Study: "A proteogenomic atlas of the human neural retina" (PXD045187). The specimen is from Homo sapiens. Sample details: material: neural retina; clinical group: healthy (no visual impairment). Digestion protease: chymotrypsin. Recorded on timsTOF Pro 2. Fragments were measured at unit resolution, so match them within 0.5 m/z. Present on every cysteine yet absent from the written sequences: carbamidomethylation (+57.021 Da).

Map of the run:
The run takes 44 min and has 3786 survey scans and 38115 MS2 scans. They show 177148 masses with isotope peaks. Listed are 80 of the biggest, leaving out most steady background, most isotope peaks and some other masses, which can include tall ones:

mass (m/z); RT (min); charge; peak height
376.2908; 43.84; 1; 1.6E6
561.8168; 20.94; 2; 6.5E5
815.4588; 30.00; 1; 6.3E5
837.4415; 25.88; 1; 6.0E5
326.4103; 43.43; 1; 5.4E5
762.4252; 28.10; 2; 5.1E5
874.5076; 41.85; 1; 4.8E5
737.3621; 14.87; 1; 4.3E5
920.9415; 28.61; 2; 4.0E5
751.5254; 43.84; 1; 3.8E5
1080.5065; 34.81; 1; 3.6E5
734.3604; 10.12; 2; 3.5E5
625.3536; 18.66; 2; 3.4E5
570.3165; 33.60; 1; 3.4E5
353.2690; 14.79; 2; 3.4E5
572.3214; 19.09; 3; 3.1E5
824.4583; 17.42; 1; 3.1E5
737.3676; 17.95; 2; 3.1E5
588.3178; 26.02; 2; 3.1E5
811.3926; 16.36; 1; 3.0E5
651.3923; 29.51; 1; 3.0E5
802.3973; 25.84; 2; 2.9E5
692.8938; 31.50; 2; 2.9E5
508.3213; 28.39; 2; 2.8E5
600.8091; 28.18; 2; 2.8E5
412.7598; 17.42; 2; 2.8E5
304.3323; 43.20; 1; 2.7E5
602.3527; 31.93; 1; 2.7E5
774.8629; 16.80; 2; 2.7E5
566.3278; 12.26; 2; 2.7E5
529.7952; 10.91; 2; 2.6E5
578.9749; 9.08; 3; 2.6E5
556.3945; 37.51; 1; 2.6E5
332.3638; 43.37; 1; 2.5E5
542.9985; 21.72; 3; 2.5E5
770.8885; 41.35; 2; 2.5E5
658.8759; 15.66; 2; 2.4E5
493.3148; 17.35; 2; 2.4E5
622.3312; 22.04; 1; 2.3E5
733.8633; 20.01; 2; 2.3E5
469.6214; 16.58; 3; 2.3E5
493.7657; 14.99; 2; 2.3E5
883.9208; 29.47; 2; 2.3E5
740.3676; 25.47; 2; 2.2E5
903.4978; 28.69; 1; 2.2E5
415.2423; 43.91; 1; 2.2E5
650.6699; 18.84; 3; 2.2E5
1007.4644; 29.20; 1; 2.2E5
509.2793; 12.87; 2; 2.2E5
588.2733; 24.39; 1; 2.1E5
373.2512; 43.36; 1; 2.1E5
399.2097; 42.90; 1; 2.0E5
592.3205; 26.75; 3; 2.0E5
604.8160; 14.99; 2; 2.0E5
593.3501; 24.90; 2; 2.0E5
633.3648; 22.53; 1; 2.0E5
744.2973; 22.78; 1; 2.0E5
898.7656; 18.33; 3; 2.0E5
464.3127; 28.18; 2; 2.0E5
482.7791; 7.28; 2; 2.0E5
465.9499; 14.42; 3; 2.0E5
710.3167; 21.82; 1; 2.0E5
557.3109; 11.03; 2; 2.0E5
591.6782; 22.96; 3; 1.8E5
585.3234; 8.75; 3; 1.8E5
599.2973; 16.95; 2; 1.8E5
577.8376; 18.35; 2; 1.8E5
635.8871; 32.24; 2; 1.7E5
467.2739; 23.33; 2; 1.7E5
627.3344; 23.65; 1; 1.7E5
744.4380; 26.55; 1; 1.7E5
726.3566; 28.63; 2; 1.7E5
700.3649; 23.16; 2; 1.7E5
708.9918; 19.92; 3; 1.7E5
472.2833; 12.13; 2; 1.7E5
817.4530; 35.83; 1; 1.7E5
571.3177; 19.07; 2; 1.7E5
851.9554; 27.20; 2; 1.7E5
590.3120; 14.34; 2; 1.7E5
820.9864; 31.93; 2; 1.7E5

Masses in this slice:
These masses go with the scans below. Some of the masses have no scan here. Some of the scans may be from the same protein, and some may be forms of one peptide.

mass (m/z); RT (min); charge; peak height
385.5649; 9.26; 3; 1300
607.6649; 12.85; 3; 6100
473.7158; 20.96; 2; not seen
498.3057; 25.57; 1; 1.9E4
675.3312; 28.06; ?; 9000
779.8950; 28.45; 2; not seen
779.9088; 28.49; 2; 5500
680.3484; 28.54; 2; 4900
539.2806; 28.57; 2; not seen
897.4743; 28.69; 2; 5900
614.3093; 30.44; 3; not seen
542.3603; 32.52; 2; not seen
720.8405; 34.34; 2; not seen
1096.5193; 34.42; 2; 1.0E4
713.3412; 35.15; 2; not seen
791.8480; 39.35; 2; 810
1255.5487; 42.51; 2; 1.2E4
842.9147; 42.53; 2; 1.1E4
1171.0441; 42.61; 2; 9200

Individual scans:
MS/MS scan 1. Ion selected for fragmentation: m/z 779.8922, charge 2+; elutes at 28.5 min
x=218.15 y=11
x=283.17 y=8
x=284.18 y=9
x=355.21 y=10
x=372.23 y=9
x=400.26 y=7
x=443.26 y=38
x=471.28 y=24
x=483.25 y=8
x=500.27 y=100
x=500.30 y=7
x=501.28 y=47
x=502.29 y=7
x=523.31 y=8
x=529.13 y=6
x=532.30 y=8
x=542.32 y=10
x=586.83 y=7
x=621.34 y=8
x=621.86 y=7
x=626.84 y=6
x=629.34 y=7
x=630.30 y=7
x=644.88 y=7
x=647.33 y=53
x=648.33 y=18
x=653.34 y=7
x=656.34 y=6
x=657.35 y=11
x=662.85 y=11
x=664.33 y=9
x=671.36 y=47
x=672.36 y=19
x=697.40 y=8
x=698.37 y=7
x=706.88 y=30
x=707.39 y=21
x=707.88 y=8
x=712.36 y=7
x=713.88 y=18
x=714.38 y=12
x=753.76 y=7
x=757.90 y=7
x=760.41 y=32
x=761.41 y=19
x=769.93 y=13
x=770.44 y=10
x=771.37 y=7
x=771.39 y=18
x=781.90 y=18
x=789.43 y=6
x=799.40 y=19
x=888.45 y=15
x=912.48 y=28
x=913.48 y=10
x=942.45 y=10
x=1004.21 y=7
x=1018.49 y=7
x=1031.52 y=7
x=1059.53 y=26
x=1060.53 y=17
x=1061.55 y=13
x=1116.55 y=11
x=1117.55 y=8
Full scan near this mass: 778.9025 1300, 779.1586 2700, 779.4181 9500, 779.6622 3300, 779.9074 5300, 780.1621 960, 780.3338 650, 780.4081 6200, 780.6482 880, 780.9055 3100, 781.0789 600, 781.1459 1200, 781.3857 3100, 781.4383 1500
Assignment: DGKAVAEQLFGPQAQ
ID confidence: very high
From: Retinaldehyde-binding protein 1 (RLBP1, P12271)
Peak identities: [(218.15, "y2"), (283.17, "b3-18"), (284.18, "b3-17"), (355.21, "b4-17"), (372.23, "b4"), (400.26, "b8^2+"), (443.26, "y4"), (471.28, "b5"), (483.25, "y5-17"), (500.27, "y5"), (542.32, "b6"), (629.34, "y6-18"), (647.33, "y6"), (648.33, "y6 isotope"), (653.34, "b7-18"), (671.36, "b7"), (672.36, "b7 isotope"), (706.88, "b14^2+"), (760.41, "y7"), (761.41, "y7 isotope"), (799.40, "b8"), (888.45, "y8"), (912.48, "b9"), (913.48, "b9 isotope"), (1031.52, "a10"), (1059.53, "b10"), (1060.53, "b10 isotope"), (1116.55, "b11"), (1117.55, "b11 isotope")]

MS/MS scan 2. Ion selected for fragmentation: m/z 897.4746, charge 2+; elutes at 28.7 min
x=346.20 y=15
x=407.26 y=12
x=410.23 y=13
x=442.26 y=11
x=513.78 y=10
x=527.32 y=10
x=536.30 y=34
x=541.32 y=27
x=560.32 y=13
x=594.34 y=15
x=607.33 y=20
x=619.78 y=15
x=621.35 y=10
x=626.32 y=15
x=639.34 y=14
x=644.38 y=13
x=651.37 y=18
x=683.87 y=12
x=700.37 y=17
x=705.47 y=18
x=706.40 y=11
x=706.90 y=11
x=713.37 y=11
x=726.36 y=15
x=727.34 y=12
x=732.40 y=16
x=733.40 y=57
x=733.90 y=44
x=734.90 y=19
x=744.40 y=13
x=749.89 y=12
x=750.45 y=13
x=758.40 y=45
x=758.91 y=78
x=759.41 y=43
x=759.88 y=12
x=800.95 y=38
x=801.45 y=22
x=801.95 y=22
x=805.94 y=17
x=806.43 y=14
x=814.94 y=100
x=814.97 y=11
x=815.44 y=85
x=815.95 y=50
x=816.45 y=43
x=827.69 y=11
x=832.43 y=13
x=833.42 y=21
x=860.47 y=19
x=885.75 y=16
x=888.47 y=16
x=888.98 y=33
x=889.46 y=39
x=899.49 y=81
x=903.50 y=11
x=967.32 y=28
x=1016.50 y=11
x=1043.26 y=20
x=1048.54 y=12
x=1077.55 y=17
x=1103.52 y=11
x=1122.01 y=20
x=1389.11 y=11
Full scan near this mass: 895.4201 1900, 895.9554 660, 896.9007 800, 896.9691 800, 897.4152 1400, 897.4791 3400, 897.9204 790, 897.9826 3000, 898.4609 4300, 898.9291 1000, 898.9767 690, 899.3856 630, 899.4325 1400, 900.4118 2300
Assignment: GGTLPKYDGKAVAEQLF
ID confidence: very high
From: Retinaldehyde-binding protein 1 (RLBP1, P12271)
Peak identities: [(407.26, "y3"), (536.30, "y4"), (607.33, "y5"), (700.37, "b7-17"), (733.40, "y13^2+"), (758.40, "b15^2+"), (814.94, "b16^2+"), (832.43, "b8"), (889.46, "b9"), (1077.55, "y10")]

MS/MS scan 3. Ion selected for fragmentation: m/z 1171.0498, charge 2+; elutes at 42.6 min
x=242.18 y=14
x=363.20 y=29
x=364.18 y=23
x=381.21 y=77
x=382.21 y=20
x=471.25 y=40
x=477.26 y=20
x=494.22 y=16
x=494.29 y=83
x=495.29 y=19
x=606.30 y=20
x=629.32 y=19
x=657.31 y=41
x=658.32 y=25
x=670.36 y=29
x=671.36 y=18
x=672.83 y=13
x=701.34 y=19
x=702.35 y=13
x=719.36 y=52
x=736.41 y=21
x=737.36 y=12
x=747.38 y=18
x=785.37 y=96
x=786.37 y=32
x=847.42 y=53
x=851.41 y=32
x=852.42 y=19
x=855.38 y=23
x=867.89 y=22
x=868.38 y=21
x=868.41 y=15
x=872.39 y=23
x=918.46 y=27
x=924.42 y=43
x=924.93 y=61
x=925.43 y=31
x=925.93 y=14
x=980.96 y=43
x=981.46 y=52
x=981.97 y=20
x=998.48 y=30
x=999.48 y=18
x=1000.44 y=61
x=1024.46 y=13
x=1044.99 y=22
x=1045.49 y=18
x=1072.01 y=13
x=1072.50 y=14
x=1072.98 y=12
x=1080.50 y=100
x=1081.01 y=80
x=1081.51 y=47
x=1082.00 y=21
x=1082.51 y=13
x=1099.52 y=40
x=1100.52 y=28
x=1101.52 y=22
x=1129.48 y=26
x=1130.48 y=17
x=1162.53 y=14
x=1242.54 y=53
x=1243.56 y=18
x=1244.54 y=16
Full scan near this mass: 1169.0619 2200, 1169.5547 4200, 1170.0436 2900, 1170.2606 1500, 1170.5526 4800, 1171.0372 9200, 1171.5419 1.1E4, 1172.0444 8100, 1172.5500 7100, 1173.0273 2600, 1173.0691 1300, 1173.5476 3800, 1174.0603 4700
Assignment: NIENWQSQEITFDEILQAY
ID confidence: very high
From: Retinaldehyde-binding protein 1 (RLBP1, P12271)
Peak identities: [(363.20, "y3-18"), (381.21, "y3"), (382.21, "y3 isotope"), (471.25, "b4"), (477.26, "y4-17"), (494.29, "y4"), (495.29, "y4 isotope"), (629.32, "a5"), (657.31, "b5"), (719.36, "y6-17"), (736.41, "y6"), (737.36, "y6 isotope"), (785.37, "b6"), (786.37, "b6 isotope"), (851.41, "y7"), (852.42, "y7 isotope"), (855.38, "b7-17"), (872.39, "b7"), (981.46, "y8-17"), (998.48, "y8"), (999.48, "y8 isotope"), (1000.44, "b8"), (1099.52, "y9"), (1100.52, "y9 isotope"), (1129.48, "b9"), (1130.48, "b9 isotope"), (1242.54, "b10"), (1243.56, "b10 isotope")]

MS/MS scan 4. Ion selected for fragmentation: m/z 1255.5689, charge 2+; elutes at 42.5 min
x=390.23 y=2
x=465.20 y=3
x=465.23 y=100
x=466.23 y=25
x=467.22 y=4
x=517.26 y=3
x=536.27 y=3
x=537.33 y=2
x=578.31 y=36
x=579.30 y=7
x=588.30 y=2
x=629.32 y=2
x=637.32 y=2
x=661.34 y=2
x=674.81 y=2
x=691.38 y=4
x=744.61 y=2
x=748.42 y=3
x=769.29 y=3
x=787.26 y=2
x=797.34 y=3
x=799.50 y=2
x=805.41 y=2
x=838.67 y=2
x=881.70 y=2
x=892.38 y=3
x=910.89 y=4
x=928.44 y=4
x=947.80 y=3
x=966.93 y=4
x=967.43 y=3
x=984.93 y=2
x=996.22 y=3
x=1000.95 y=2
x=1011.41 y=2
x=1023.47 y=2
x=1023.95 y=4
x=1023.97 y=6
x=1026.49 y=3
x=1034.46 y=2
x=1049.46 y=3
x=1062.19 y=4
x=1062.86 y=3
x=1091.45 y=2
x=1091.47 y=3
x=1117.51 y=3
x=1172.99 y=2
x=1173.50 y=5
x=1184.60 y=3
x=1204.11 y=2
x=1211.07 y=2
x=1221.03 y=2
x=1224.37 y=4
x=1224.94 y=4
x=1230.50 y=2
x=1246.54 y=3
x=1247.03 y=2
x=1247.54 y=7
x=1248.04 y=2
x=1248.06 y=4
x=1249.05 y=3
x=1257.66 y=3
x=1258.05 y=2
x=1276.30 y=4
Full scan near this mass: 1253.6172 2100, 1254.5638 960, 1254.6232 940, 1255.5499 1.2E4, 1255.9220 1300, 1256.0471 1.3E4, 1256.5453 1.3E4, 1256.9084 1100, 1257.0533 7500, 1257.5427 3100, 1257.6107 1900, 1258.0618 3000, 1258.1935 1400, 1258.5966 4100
Assignment: VHGDDLSGFYQEIDENILPSDF
ID confidence: high
From: Retinaldehyde-binding protein 1 (RLBP1, P12271)
Peak identities: [(465.23, "y4"), (466.23, "y4 isotope"), (578.31, "y5"), (579.30, "y5 isotope"), (637.32, "b6"), (691.38, "y6"), (805.41, "y7"), (928.44, "b9"), (1049.46, "y9"), (1091.47, "b10")]

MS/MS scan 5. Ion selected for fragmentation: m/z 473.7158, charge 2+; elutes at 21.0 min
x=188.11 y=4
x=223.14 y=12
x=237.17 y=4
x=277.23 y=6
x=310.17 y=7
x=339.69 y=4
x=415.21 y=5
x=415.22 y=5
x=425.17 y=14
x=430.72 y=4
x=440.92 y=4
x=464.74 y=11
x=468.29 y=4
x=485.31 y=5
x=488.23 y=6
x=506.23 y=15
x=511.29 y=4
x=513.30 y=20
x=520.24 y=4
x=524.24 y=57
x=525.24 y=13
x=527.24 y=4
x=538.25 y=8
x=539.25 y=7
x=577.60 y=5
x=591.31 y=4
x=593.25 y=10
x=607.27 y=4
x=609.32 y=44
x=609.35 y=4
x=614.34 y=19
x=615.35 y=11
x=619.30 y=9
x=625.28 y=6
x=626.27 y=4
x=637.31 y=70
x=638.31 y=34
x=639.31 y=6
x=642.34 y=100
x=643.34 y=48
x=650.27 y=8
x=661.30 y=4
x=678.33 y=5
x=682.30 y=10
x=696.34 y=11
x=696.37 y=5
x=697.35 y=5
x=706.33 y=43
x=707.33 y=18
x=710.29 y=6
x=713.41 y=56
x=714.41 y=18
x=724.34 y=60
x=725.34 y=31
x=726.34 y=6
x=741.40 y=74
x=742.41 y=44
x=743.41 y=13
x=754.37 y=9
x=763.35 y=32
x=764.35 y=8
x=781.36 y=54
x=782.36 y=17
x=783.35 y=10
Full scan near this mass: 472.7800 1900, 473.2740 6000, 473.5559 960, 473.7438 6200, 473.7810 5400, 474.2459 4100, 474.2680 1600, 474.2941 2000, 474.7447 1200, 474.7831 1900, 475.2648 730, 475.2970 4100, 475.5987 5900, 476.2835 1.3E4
Assignment: VHGDDLSGF
ID confidence: very high
From: Retinaldehyde-binding protein 1 (RLBP1, P12271)
Peak identities: [(223.14, "y2"), (237.17, "b2"), (310.17, "y3"), (464.74, "p-18^2+"), (506.23, "b5-18"), (520.24, "y5-18"), (524.24, "b5"), (525.24, "b5 isotope"), (538.25, "y5"), (609.35, "a6"), (619.30, "b6-18"), (637.31, "b6"), (638.31, "b6 isotope"), (696.34, "a7"), (706.33, "b7-18"), (707.33, "b7-18 isotope"), (710.29, "y7"), (724.34, "b7"), (725.34, "b7 isotope"), (763.35, "b8-18"), (764.35, "b8-18 isotope"), (781.36, "b8"), (782.36, "b8 isotope")]

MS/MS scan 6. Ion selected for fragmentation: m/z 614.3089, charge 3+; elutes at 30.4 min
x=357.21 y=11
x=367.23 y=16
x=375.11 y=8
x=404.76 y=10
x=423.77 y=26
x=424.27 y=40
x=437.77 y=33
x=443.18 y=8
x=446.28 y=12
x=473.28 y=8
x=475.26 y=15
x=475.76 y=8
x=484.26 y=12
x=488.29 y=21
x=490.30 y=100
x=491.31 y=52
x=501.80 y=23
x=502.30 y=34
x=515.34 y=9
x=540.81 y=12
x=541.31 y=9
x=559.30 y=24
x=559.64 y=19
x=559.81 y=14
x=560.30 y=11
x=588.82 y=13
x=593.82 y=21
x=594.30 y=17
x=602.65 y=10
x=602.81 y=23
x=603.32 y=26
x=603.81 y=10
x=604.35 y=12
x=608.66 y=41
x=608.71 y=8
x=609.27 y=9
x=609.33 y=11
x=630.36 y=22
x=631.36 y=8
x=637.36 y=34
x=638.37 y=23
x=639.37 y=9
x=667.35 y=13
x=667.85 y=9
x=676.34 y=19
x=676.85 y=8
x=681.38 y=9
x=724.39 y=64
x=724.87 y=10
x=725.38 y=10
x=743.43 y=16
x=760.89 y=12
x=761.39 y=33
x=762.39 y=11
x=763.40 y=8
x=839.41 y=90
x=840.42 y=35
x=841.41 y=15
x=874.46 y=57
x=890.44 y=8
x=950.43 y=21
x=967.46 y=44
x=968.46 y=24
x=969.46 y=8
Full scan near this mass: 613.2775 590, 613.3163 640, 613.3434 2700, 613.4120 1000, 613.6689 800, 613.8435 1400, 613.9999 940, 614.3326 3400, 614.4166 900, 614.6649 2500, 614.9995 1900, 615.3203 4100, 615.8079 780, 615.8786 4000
Assignment: RKMVDMLQDSFPARF
ID confidence: very high
From: Retinaldehyde-binding protein 1 (RLBP1, P12271)
Peak identities: [(437.77, "b7^2+"), (473.28, "y4-17"), (484.26, "y8^2+"), (490.30, "y4"), (501.80, "b8^2+"), (515.34, "b4"), (540.81, "y9^2+"), (559.30, "b9^2+ or b14^3+"), (602.81, "b10^2+"), (608.66, "p-18^3+"), (630.36, "b5"), (631.36, "b5 isotope"), (637.36, "y5"), (676.34, "b11^2+"), (724.39, "y6"), (724.87, "b12^2+"), (761.39, "b6"), (762.39, "b6 isotope"), (839.41, "y7"), (840.42, "y7 isotope"), (874.46, "b7"), (967.46, "y8"), (968.46, "y8 isotope")]

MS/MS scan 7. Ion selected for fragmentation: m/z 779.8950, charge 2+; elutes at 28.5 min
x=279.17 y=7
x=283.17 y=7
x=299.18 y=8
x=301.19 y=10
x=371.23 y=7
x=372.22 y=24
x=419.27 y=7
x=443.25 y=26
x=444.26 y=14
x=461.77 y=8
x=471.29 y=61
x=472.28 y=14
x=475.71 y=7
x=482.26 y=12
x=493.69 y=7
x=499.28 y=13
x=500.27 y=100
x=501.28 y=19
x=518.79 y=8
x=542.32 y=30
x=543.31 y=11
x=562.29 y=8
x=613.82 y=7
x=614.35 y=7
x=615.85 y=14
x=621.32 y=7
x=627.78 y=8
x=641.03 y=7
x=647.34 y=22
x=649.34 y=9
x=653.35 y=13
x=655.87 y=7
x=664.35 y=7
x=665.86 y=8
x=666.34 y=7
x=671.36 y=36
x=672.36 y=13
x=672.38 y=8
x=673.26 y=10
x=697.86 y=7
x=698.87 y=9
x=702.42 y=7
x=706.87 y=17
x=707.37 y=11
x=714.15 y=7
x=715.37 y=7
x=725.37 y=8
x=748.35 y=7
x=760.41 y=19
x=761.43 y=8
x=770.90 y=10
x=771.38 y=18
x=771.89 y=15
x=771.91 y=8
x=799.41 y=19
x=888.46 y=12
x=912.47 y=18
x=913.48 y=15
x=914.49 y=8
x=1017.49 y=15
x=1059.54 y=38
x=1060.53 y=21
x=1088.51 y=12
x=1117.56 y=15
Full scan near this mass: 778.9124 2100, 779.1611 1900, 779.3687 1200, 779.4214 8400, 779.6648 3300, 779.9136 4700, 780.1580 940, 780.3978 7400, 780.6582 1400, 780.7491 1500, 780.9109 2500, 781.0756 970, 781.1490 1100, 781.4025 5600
Same precursor as scan 1 and at about the same time. Shared peaks include that scan's b9, b10, b14^2+, y4, y5, y6, y7 and y8.
Assignment: DGKAVAEQLFGPQAQ
ID confidence: very high
From: Retinaldehyde-binding protein 1 (RLBP1, P12271)
Peak identities: [(283.17, "b3-18"), (301.19, "b3"), (372.22, "b4"), (443.25, "y4"), (471.29, "b5"), (472.28, "b5 isotope"), (482.26, "y5-18"), (500.27, "y5"), (501.28, "y5 isotope"), (542.32, "b6"), (543.31, "b6 isotope"), (647.34, "y6"), (653.35, "b7-18"), (671.36, "b7"), (672.36, "b7 isotope"), (706.87, "b14^2+"), (760.41, "y7"), (761.43, "y7 isotope"), (770.90, "p-18^2+"), (799.41, "b8"), (888.46, "y8"), (912.47, "b9"), (1017.49, "y9"), (1059.54, "b10"), (1060.53, "b10 isotope"), (1088.51, "y10")]

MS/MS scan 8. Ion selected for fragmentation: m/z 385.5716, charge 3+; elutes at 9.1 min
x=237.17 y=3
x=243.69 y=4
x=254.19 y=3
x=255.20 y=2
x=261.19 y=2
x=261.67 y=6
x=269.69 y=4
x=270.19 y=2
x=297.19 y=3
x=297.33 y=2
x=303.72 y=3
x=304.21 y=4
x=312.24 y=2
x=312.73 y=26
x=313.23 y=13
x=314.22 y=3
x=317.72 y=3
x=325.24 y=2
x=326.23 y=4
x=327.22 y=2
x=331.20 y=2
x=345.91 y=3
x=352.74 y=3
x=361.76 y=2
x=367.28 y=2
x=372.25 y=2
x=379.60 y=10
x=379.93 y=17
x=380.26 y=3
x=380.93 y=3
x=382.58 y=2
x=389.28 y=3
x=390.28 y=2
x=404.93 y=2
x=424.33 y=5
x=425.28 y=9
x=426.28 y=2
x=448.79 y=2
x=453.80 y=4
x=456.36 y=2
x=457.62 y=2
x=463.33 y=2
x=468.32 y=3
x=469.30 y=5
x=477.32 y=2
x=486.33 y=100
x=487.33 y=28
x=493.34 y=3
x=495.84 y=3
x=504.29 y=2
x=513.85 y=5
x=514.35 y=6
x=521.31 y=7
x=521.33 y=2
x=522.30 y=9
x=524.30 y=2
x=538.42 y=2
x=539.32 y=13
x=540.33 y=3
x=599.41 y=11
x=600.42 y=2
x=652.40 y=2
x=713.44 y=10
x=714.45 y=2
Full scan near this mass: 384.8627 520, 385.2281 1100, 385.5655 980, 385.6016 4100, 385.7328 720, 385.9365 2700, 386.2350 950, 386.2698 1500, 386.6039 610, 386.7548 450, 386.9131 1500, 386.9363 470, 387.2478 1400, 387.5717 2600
Assignment: none found

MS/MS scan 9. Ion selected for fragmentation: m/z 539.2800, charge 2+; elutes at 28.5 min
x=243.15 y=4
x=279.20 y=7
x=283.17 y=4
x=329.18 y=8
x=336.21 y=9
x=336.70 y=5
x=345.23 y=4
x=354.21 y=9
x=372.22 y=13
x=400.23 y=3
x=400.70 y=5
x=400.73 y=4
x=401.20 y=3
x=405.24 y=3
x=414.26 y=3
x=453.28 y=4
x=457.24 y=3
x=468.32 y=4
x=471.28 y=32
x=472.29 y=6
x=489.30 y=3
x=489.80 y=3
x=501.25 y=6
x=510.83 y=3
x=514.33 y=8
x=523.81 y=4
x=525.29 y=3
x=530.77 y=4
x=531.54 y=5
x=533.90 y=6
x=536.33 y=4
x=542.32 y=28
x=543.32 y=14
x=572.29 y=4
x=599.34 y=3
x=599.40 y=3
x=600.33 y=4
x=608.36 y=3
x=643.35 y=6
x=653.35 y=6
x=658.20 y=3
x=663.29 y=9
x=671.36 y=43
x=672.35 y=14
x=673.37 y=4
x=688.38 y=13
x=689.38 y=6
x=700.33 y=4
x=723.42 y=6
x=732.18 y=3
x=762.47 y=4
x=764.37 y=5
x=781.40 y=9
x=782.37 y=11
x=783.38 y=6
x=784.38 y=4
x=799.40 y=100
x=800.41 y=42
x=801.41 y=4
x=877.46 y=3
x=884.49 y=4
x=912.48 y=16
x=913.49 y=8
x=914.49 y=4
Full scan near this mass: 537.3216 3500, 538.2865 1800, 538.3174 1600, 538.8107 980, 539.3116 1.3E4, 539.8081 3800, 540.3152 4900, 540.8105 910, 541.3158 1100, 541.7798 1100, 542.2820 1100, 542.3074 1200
Relative to scan 1, this peptide measures about 481.22 Da lighter. Recurring here: scan 1's b4, b5, b6, b7, b8 and b9. Shifted by that mass: scan 1's y7 to 279.20 (y2 here).
Assignment: DGKAVAEQLF
ID confidence: very high
From: Retinaldehyde-binding protein 1 (RLBP1, P12271)
Peak identities: [(279.20, "y2"), (283.17, "b3-18"), (336.21, "b7^2+"), (354.21, "b4-18"), (372.22, "b4"), (471.28, "b5"), (472.29, "b5 isotope"), (514.33, "a6"), (525.29, "b6-17"), (536.33, "y4"), (542.32, "b6"), (643.35, "a7"), (653.35, "b7-18"), (671.36, "b7"), (672.35, "b7 isotope"), (688.38, "y6-18"), (781.40, "b8-18"), (782.37, "b8-17"), (783.38, "b8-17 isotope"), (799.40, "b8"), (800.41, "b8 isotope"), (884.49, "a9"), (912.48, "b9"), (913.49, "b9 isotope")]

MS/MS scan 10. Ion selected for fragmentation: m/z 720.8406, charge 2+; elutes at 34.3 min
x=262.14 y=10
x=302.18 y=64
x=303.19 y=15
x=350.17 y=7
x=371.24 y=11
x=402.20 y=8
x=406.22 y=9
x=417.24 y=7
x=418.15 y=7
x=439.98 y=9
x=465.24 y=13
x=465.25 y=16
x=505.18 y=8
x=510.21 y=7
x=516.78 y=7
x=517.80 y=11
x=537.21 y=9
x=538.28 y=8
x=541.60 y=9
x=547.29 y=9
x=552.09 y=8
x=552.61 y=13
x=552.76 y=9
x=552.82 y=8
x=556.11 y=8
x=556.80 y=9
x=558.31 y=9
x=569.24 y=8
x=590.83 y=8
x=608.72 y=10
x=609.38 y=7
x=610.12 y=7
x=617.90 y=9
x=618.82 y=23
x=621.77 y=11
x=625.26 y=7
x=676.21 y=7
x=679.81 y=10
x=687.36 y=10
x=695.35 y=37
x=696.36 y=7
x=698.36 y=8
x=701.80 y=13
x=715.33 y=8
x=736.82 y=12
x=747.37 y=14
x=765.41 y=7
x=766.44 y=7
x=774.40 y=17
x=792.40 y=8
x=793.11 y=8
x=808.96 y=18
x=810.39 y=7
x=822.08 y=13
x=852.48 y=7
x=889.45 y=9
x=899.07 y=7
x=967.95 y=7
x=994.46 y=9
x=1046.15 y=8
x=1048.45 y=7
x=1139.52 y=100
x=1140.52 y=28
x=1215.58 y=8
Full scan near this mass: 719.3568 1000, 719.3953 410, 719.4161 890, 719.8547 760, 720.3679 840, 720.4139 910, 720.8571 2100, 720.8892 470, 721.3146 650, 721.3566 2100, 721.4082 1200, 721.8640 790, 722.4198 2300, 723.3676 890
Assignment: SDLELHPPSYPW
ID confidence: very high
From: Cytochrome c1, heme protein, mitochondrial (CYC1, P08574)
Peak identities: [(302.18, "y2"), (417.24, "a4"), (465.25, "y3"), (558.31, "b5"), (618.82, "b11^2+"), (695.35, "b6"), (696.36, "b6 isotope"), (774.40, "b7-18"), (792.40, "b7"), (889.45, "b8"), (1139.52, "b10"), (1140.52, "b10 isotope")]

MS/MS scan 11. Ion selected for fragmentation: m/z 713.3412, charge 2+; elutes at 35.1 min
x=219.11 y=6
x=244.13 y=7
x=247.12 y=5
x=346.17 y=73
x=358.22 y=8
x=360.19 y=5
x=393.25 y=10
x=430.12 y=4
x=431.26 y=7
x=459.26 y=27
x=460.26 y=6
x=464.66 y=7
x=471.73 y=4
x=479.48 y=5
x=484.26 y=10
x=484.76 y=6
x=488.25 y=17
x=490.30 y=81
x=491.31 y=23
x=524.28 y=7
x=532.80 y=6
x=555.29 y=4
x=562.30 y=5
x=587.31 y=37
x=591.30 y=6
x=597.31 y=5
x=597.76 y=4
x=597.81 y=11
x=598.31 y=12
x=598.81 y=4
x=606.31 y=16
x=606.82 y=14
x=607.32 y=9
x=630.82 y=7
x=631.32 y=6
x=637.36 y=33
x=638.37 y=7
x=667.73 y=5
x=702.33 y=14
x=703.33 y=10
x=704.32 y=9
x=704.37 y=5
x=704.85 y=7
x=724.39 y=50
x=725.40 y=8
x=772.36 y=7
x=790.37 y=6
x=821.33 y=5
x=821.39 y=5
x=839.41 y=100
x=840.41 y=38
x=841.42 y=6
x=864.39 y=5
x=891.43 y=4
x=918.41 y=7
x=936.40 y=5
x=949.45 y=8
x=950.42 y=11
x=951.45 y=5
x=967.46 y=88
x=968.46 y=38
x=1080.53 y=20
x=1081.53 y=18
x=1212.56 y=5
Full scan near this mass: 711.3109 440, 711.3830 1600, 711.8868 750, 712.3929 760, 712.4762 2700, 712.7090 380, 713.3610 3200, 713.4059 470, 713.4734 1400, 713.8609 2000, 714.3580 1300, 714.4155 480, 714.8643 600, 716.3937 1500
Compared with scan 6, the neutral mass is about 415.24 Da lighter. Recurring here: that scan's y4, y5, y6, y7, y8 and y8^2+. Shifted by that mass: that scan's b6 to 346.17 (b3 here), b7 to 459.26 (b4 here).
Assignment: VDMLQDSFPARF
ID confidence: very high
From: Retinaldehyde-binding protein 1 (RLBP1, P12271)
Peak identities: [(346.17, "b3"), (393.25, "y3"), (431.26, "a4"), (459.26, "b4"), (460.26, "b4 isotope"), (484.26, "y8^2+"), (490.30, "y4"), (491.31, "y4 isotope"), (587.31, "b5"), (606.31, "y10^2+"), (637.36, "y5"), (638.37, "y5 isotope"), (702.33, "b6"), (724.39, "y6"), (725.40, "y6 isotope"), (772.36, "b7-17"), (821.39, "y7-18"), (839.41, "y7"), (840.41, "y7 isotope"), (918.41, "b8-18"), (936.40, "b8"), (949.45, "y8-18"), (950.42, "y8-17"), (951.45, "y8-17 isotope"), (967.46, "y8"), (968.46, "y8 isotope"), (1080.53, "y9")]

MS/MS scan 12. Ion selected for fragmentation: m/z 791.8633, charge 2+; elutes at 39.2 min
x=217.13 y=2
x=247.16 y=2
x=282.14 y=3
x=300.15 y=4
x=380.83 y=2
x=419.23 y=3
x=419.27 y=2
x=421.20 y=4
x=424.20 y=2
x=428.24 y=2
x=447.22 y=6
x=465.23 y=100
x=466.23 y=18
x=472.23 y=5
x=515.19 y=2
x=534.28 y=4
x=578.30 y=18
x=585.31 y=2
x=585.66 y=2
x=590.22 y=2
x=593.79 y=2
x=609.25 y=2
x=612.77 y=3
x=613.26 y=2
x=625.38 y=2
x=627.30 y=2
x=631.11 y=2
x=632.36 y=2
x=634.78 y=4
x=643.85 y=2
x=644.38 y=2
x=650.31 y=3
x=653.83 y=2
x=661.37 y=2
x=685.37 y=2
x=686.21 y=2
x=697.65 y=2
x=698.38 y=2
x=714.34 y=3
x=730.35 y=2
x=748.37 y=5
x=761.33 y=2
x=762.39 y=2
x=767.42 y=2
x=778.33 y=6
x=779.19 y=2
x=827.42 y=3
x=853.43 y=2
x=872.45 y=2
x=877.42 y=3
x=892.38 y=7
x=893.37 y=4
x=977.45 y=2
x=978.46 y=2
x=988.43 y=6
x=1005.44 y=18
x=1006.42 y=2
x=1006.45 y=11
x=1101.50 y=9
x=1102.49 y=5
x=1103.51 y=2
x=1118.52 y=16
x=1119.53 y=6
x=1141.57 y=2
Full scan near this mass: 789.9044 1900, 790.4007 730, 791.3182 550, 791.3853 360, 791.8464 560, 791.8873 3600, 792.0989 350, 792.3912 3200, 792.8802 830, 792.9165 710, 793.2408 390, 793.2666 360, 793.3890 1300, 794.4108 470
Assignment: YQEIDENILPSDF
ID confidence: very high
From: Retinaldehyde-binding protein 1 (RLBP1, P12271)
Peak identities: [(421.20, "b3"), (447.22, "y4-18"), (465.23, "y4"), (466.23, "y4 isotope"), (534.28, "b4"), (578.30, "y5"), (778.33, "b6"), (779.19, "b6 isotope"), (892.38, "b7"), (893.37, "b7 isotope"), (977.45, "a8"), (988.43, "b8-17"), (1005.44, "b8"), (1006.42, "b8 isotope"), (1101.50, "b9-17"), (1102.49, "b9-17 isotope"), (1118.52, "b9"), (1119.53, "b9 isotope")]

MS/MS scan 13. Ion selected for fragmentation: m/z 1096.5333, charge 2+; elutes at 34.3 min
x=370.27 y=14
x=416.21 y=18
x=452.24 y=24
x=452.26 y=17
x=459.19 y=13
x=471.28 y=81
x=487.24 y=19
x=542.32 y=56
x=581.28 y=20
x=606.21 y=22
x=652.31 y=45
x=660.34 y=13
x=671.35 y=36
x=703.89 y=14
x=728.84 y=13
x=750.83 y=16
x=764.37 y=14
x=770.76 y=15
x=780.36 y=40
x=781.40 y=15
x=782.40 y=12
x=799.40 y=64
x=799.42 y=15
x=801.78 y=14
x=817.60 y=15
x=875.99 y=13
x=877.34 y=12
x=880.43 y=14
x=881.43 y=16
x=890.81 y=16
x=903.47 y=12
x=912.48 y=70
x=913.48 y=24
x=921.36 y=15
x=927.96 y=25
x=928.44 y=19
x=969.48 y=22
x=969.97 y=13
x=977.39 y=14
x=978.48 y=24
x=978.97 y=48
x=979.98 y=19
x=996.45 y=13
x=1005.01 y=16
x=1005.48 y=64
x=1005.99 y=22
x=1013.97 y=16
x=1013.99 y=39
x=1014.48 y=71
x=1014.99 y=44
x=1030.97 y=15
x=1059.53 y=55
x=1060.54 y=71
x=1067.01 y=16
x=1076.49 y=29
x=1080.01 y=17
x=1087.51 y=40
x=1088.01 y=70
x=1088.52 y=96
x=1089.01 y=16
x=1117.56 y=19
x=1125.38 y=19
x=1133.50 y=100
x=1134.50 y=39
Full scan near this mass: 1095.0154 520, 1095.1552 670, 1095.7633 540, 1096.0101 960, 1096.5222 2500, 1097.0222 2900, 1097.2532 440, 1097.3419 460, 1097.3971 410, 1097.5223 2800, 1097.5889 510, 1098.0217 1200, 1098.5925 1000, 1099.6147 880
Compared with scan 7, the neutral mass is about 633.28 Da heavier. Shared peaks include scan 7's b5, b6, b7, b8, b9 and b10. Moved by the same mass: that scan's y4 to 1076.49 (y10 here), y5 to 1133.50 (y11 here).
Assignment: DGKAVAEQLFGPQAQAENTAF
ID confidence: very high
From: Retinaldehyde-binding protein 1 (RLBP1, P12271)
Peak identities: [(452.24, "y4"), (471.28, "b5"), (542.32, "b6"), (581.28, "y5"), (652.31, "y6"), (671.35, "b7"), (780.36, "y7"), (799.40, "b8"), (912.48, "b9"), (913.48, "b9 isotope"), (1013.99, "b20^2+"), (1059.53, "b10"), (1076.49, "y10"), (1087.51, "p-18^2+"), (1133.50, "y11"), (1134.50, "y11 isotope")]

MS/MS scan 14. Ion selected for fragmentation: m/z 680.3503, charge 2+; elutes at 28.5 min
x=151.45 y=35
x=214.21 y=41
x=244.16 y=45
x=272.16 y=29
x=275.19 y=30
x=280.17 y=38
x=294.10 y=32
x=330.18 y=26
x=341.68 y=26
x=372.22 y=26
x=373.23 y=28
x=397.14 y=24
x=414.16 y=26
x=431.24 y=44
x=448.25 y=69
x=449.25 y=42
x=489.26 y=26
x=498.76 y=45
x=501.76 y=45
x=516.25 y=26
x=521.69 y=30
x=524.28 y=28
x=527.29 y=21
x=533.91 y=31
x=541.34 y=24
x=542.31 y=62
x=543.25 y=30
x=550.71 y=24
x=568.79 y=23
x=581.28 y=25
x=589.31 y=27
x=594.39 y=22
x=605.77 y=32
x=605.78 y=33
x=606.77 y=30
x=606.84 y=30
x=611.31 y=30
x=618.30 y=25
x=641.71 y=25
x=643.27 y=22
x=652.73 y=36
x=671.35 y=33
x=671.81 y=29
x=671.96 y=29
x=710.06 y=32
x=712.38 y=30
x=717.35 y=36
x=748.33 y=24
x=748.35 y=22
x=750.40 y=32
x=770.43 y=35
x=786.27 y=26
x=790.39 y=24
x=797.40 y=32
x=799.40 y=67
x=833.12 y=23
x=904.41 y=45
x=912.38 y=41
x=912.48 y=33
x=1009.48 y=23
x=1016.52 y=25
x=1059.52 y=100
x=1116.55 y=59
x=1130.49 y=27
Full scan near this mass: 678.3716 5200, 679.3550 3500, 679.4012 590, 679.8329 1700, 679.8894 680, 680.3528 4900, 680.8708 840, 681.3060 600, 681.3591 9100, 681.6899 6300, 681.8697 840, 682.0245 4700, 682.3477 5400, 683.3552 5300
Relative to scan 1, this peptide measures about 199.08 Da lighter. The peaks in common include scan 1's b4, b6, b8, b9 and b11. Moved by the same mass: that scan's y4 to 244.16 (y2 here), y6 to 448.25 (y4 here).
Assignment: DGKAVAEQLFGPQ
ID confidence: very high
From: Retinaldehyde-binding protein 1 (RLBP1, P12271)
Peak identities: [(244.16, "y2"), (372.22, "b4"), (448.25, "y4"), (524.28, "b6-18"), (542.31, "b6"), (543.25, "b6 isotope"), (594.39, "y11^2+"), (799.40, "b8"), (912.38, "b9"), (1059.52, "y10"), (1116.55, "b11")]

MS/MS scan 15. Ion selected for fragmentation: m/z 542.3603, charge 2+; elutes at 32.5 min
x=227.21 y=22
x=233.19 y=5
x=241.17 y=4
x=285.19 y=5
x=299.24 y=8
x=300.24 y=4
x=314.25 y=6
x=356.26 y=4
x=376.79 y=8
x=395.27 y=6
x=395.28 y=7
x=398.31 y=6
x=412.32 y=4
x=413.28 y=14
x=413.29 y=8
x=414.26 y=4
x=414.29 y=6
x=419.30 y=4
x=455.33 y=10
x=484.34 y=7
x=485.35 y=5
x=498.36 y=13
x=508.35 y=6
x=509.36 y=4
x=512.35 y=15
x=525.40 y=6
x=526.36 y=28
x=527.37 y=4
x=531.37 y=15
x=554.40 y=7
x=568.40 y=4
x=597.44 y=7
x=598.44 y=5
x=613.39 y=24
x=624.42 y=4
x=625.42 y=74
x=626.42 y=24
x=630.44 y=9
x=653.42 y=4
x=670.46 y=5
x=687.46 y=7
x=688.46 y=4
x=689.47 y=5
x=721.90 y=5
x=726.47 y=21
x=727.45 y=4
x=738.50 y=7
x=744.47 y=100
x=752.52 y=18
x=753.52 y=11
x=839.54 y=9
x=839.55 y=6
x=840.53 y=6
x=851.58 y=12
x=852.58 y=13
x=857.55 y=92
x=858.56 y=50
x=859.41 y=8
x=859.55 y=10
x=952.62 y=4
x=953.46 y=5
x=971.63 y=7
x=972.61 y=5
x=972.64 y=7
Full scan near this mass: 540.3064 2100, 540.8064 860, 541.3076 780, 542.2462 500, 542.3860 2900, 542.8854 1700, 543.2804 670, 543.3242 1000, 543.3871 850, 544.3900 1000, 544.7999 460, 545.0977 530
Assignment: IILGGVKAVTL
ID confidence: high
Competing matches: LLWLLLVTL [very low]
Different peptides fit this precursor.
From: Ubiquitin-like modifier-activating enzyme 1 (UBA1, P22314)
Peak identities (first sequence): [(227.21, "b2"), (233.19, "y2"), (314.25, "y3-18"), (376.79, "b8^2+"), (525.40, "a6"), (531.37, "y5"), (613.39, "y6-17"), (630.44, "y6"), (670.46, "y7-17"), (687.46, "y7"), (726.47, "y8-18"), (744.47, "y8"), (752.52, "b8"), (753.52, "b8 isotope"), (839.54, "y9-18"), (851.58, "b9"), (857.55, "y9"), (858.56, "y9 isotope")]

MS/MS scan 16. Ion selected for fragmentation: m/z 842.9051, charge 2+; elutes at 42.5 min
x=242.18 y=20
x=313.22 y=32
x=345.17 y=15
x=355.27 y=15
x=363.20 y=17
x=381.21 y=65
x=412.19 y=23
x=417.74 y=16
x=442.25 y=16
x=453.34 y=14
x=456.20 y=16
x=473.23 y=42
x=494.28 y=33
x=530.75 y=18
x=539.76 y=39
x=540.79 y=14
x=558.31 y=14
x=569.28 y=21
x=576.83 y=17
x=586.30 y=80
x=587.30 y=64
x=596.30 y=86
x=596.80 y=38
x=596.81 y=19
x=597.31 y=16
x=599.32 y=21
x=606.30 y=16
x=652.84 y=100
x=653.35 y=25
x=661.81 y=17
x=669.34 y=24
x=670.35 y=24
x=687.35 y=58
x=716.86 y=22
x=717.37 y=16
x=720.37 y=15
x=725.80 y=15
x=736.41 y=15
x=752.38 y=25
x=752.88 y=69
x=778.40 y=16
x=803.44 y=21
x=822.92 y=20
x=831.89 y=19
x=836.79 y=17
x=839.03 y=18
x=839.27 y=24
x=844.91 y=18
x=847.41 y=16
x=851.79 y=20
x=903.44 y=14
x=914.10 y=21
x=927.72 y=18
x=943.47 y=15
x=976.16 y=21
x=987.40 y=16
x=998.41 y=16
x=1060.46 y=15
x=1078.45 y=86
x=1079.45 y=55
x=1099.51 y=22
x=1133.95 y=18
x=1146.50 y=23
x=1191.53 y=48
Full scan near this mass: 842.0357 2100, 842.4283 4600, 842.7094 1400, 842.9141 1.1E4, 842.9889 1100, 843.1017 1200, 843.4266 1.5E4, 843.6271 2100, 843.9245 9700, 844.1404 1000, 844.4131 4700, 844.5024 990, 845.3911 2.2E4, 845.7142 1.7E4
Compared with scan 3, the neutral mass is about 656.29 Da lighter. Shared peaks include scan 3's y3, y4, y6, y8 and y9. Shifted by that mass: that scan's b9 to 473.23 (b4 here), b10 to 586.30 (b5 here).
Assignment: QSQEITFDEILQAY
ID confidence: very high
From: Retinaldehyde-binding protein 1 (RLBP1, P12271)
Peak identities: [(363.20, "y3-18"), (381.21, "y3"), (456.20, "b4-17"), (473.23, "b4"), (494.28, "y4"), (558.31, "a5"), (569.28, "b5-17"), (586.30, "b5"), (669.34, "b6-18"), (670.35, "b6-17"), (687.35, "b6"), (736.41, "y6"), (998.41, "y8"), (1060.46, "b9-18"), (1078.45, "b9"), (1079.45, "b9 isotope"), (1099.51, "y9"), (1191.53, "b10")]

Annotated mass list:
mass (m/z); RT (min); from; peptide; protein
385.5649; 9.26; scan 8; unknown; -
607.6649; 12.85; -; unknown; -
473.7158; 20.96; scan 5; VHGDDLSGF; RLBP1
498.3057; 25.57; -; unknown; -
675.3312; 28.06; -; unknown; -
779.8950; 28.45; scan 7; DGKAVAEQLFGPQAQ; RLBP1
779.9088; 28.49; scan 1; DGKAVAEQLFGPQAQ; RLBP1
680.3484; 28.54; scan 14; DGKAVAEQLFGPQ; RLBP1
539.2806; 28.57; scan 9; DGKAVAEQLF; RLBP1
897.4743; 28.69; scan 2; GGTLPKYDGKAVAEQLF; RLBP1
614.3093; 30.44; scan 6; RKMVDMLQDSFPARF; RLBP1
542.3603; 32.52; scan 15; IILGGVKAVTL; UBA1
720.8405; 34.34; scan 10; SDLELHPPSYPW; CYC1
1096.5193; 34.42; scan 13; DGKAVAEQLFGPQAQAENTAF; RLBP1
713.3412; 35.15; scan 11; VDMLQDSFPARF; RLBP1
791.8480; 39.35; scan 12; YQEIDENILPSDF; RLBP1
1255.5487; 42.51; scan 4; VHGDDLSGFYQEIDENILPSDF; RLBP1
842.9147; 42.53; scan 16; QSQEITFDEILQAY; RLBP1
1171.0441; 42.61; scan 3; NIENWQSQEITFDEILQAY; RLBP1

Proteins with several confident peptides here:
- Scans 1, 2, 3, 4, 5, 6, 7, 9, 11, 12, 13, 14 and 16: 12 peptides of Retinaldehyde-binding protein 1 (RLBP1, P12271). These scans cover residues 162-180, 221-235 and 268-317 of its 317 residues.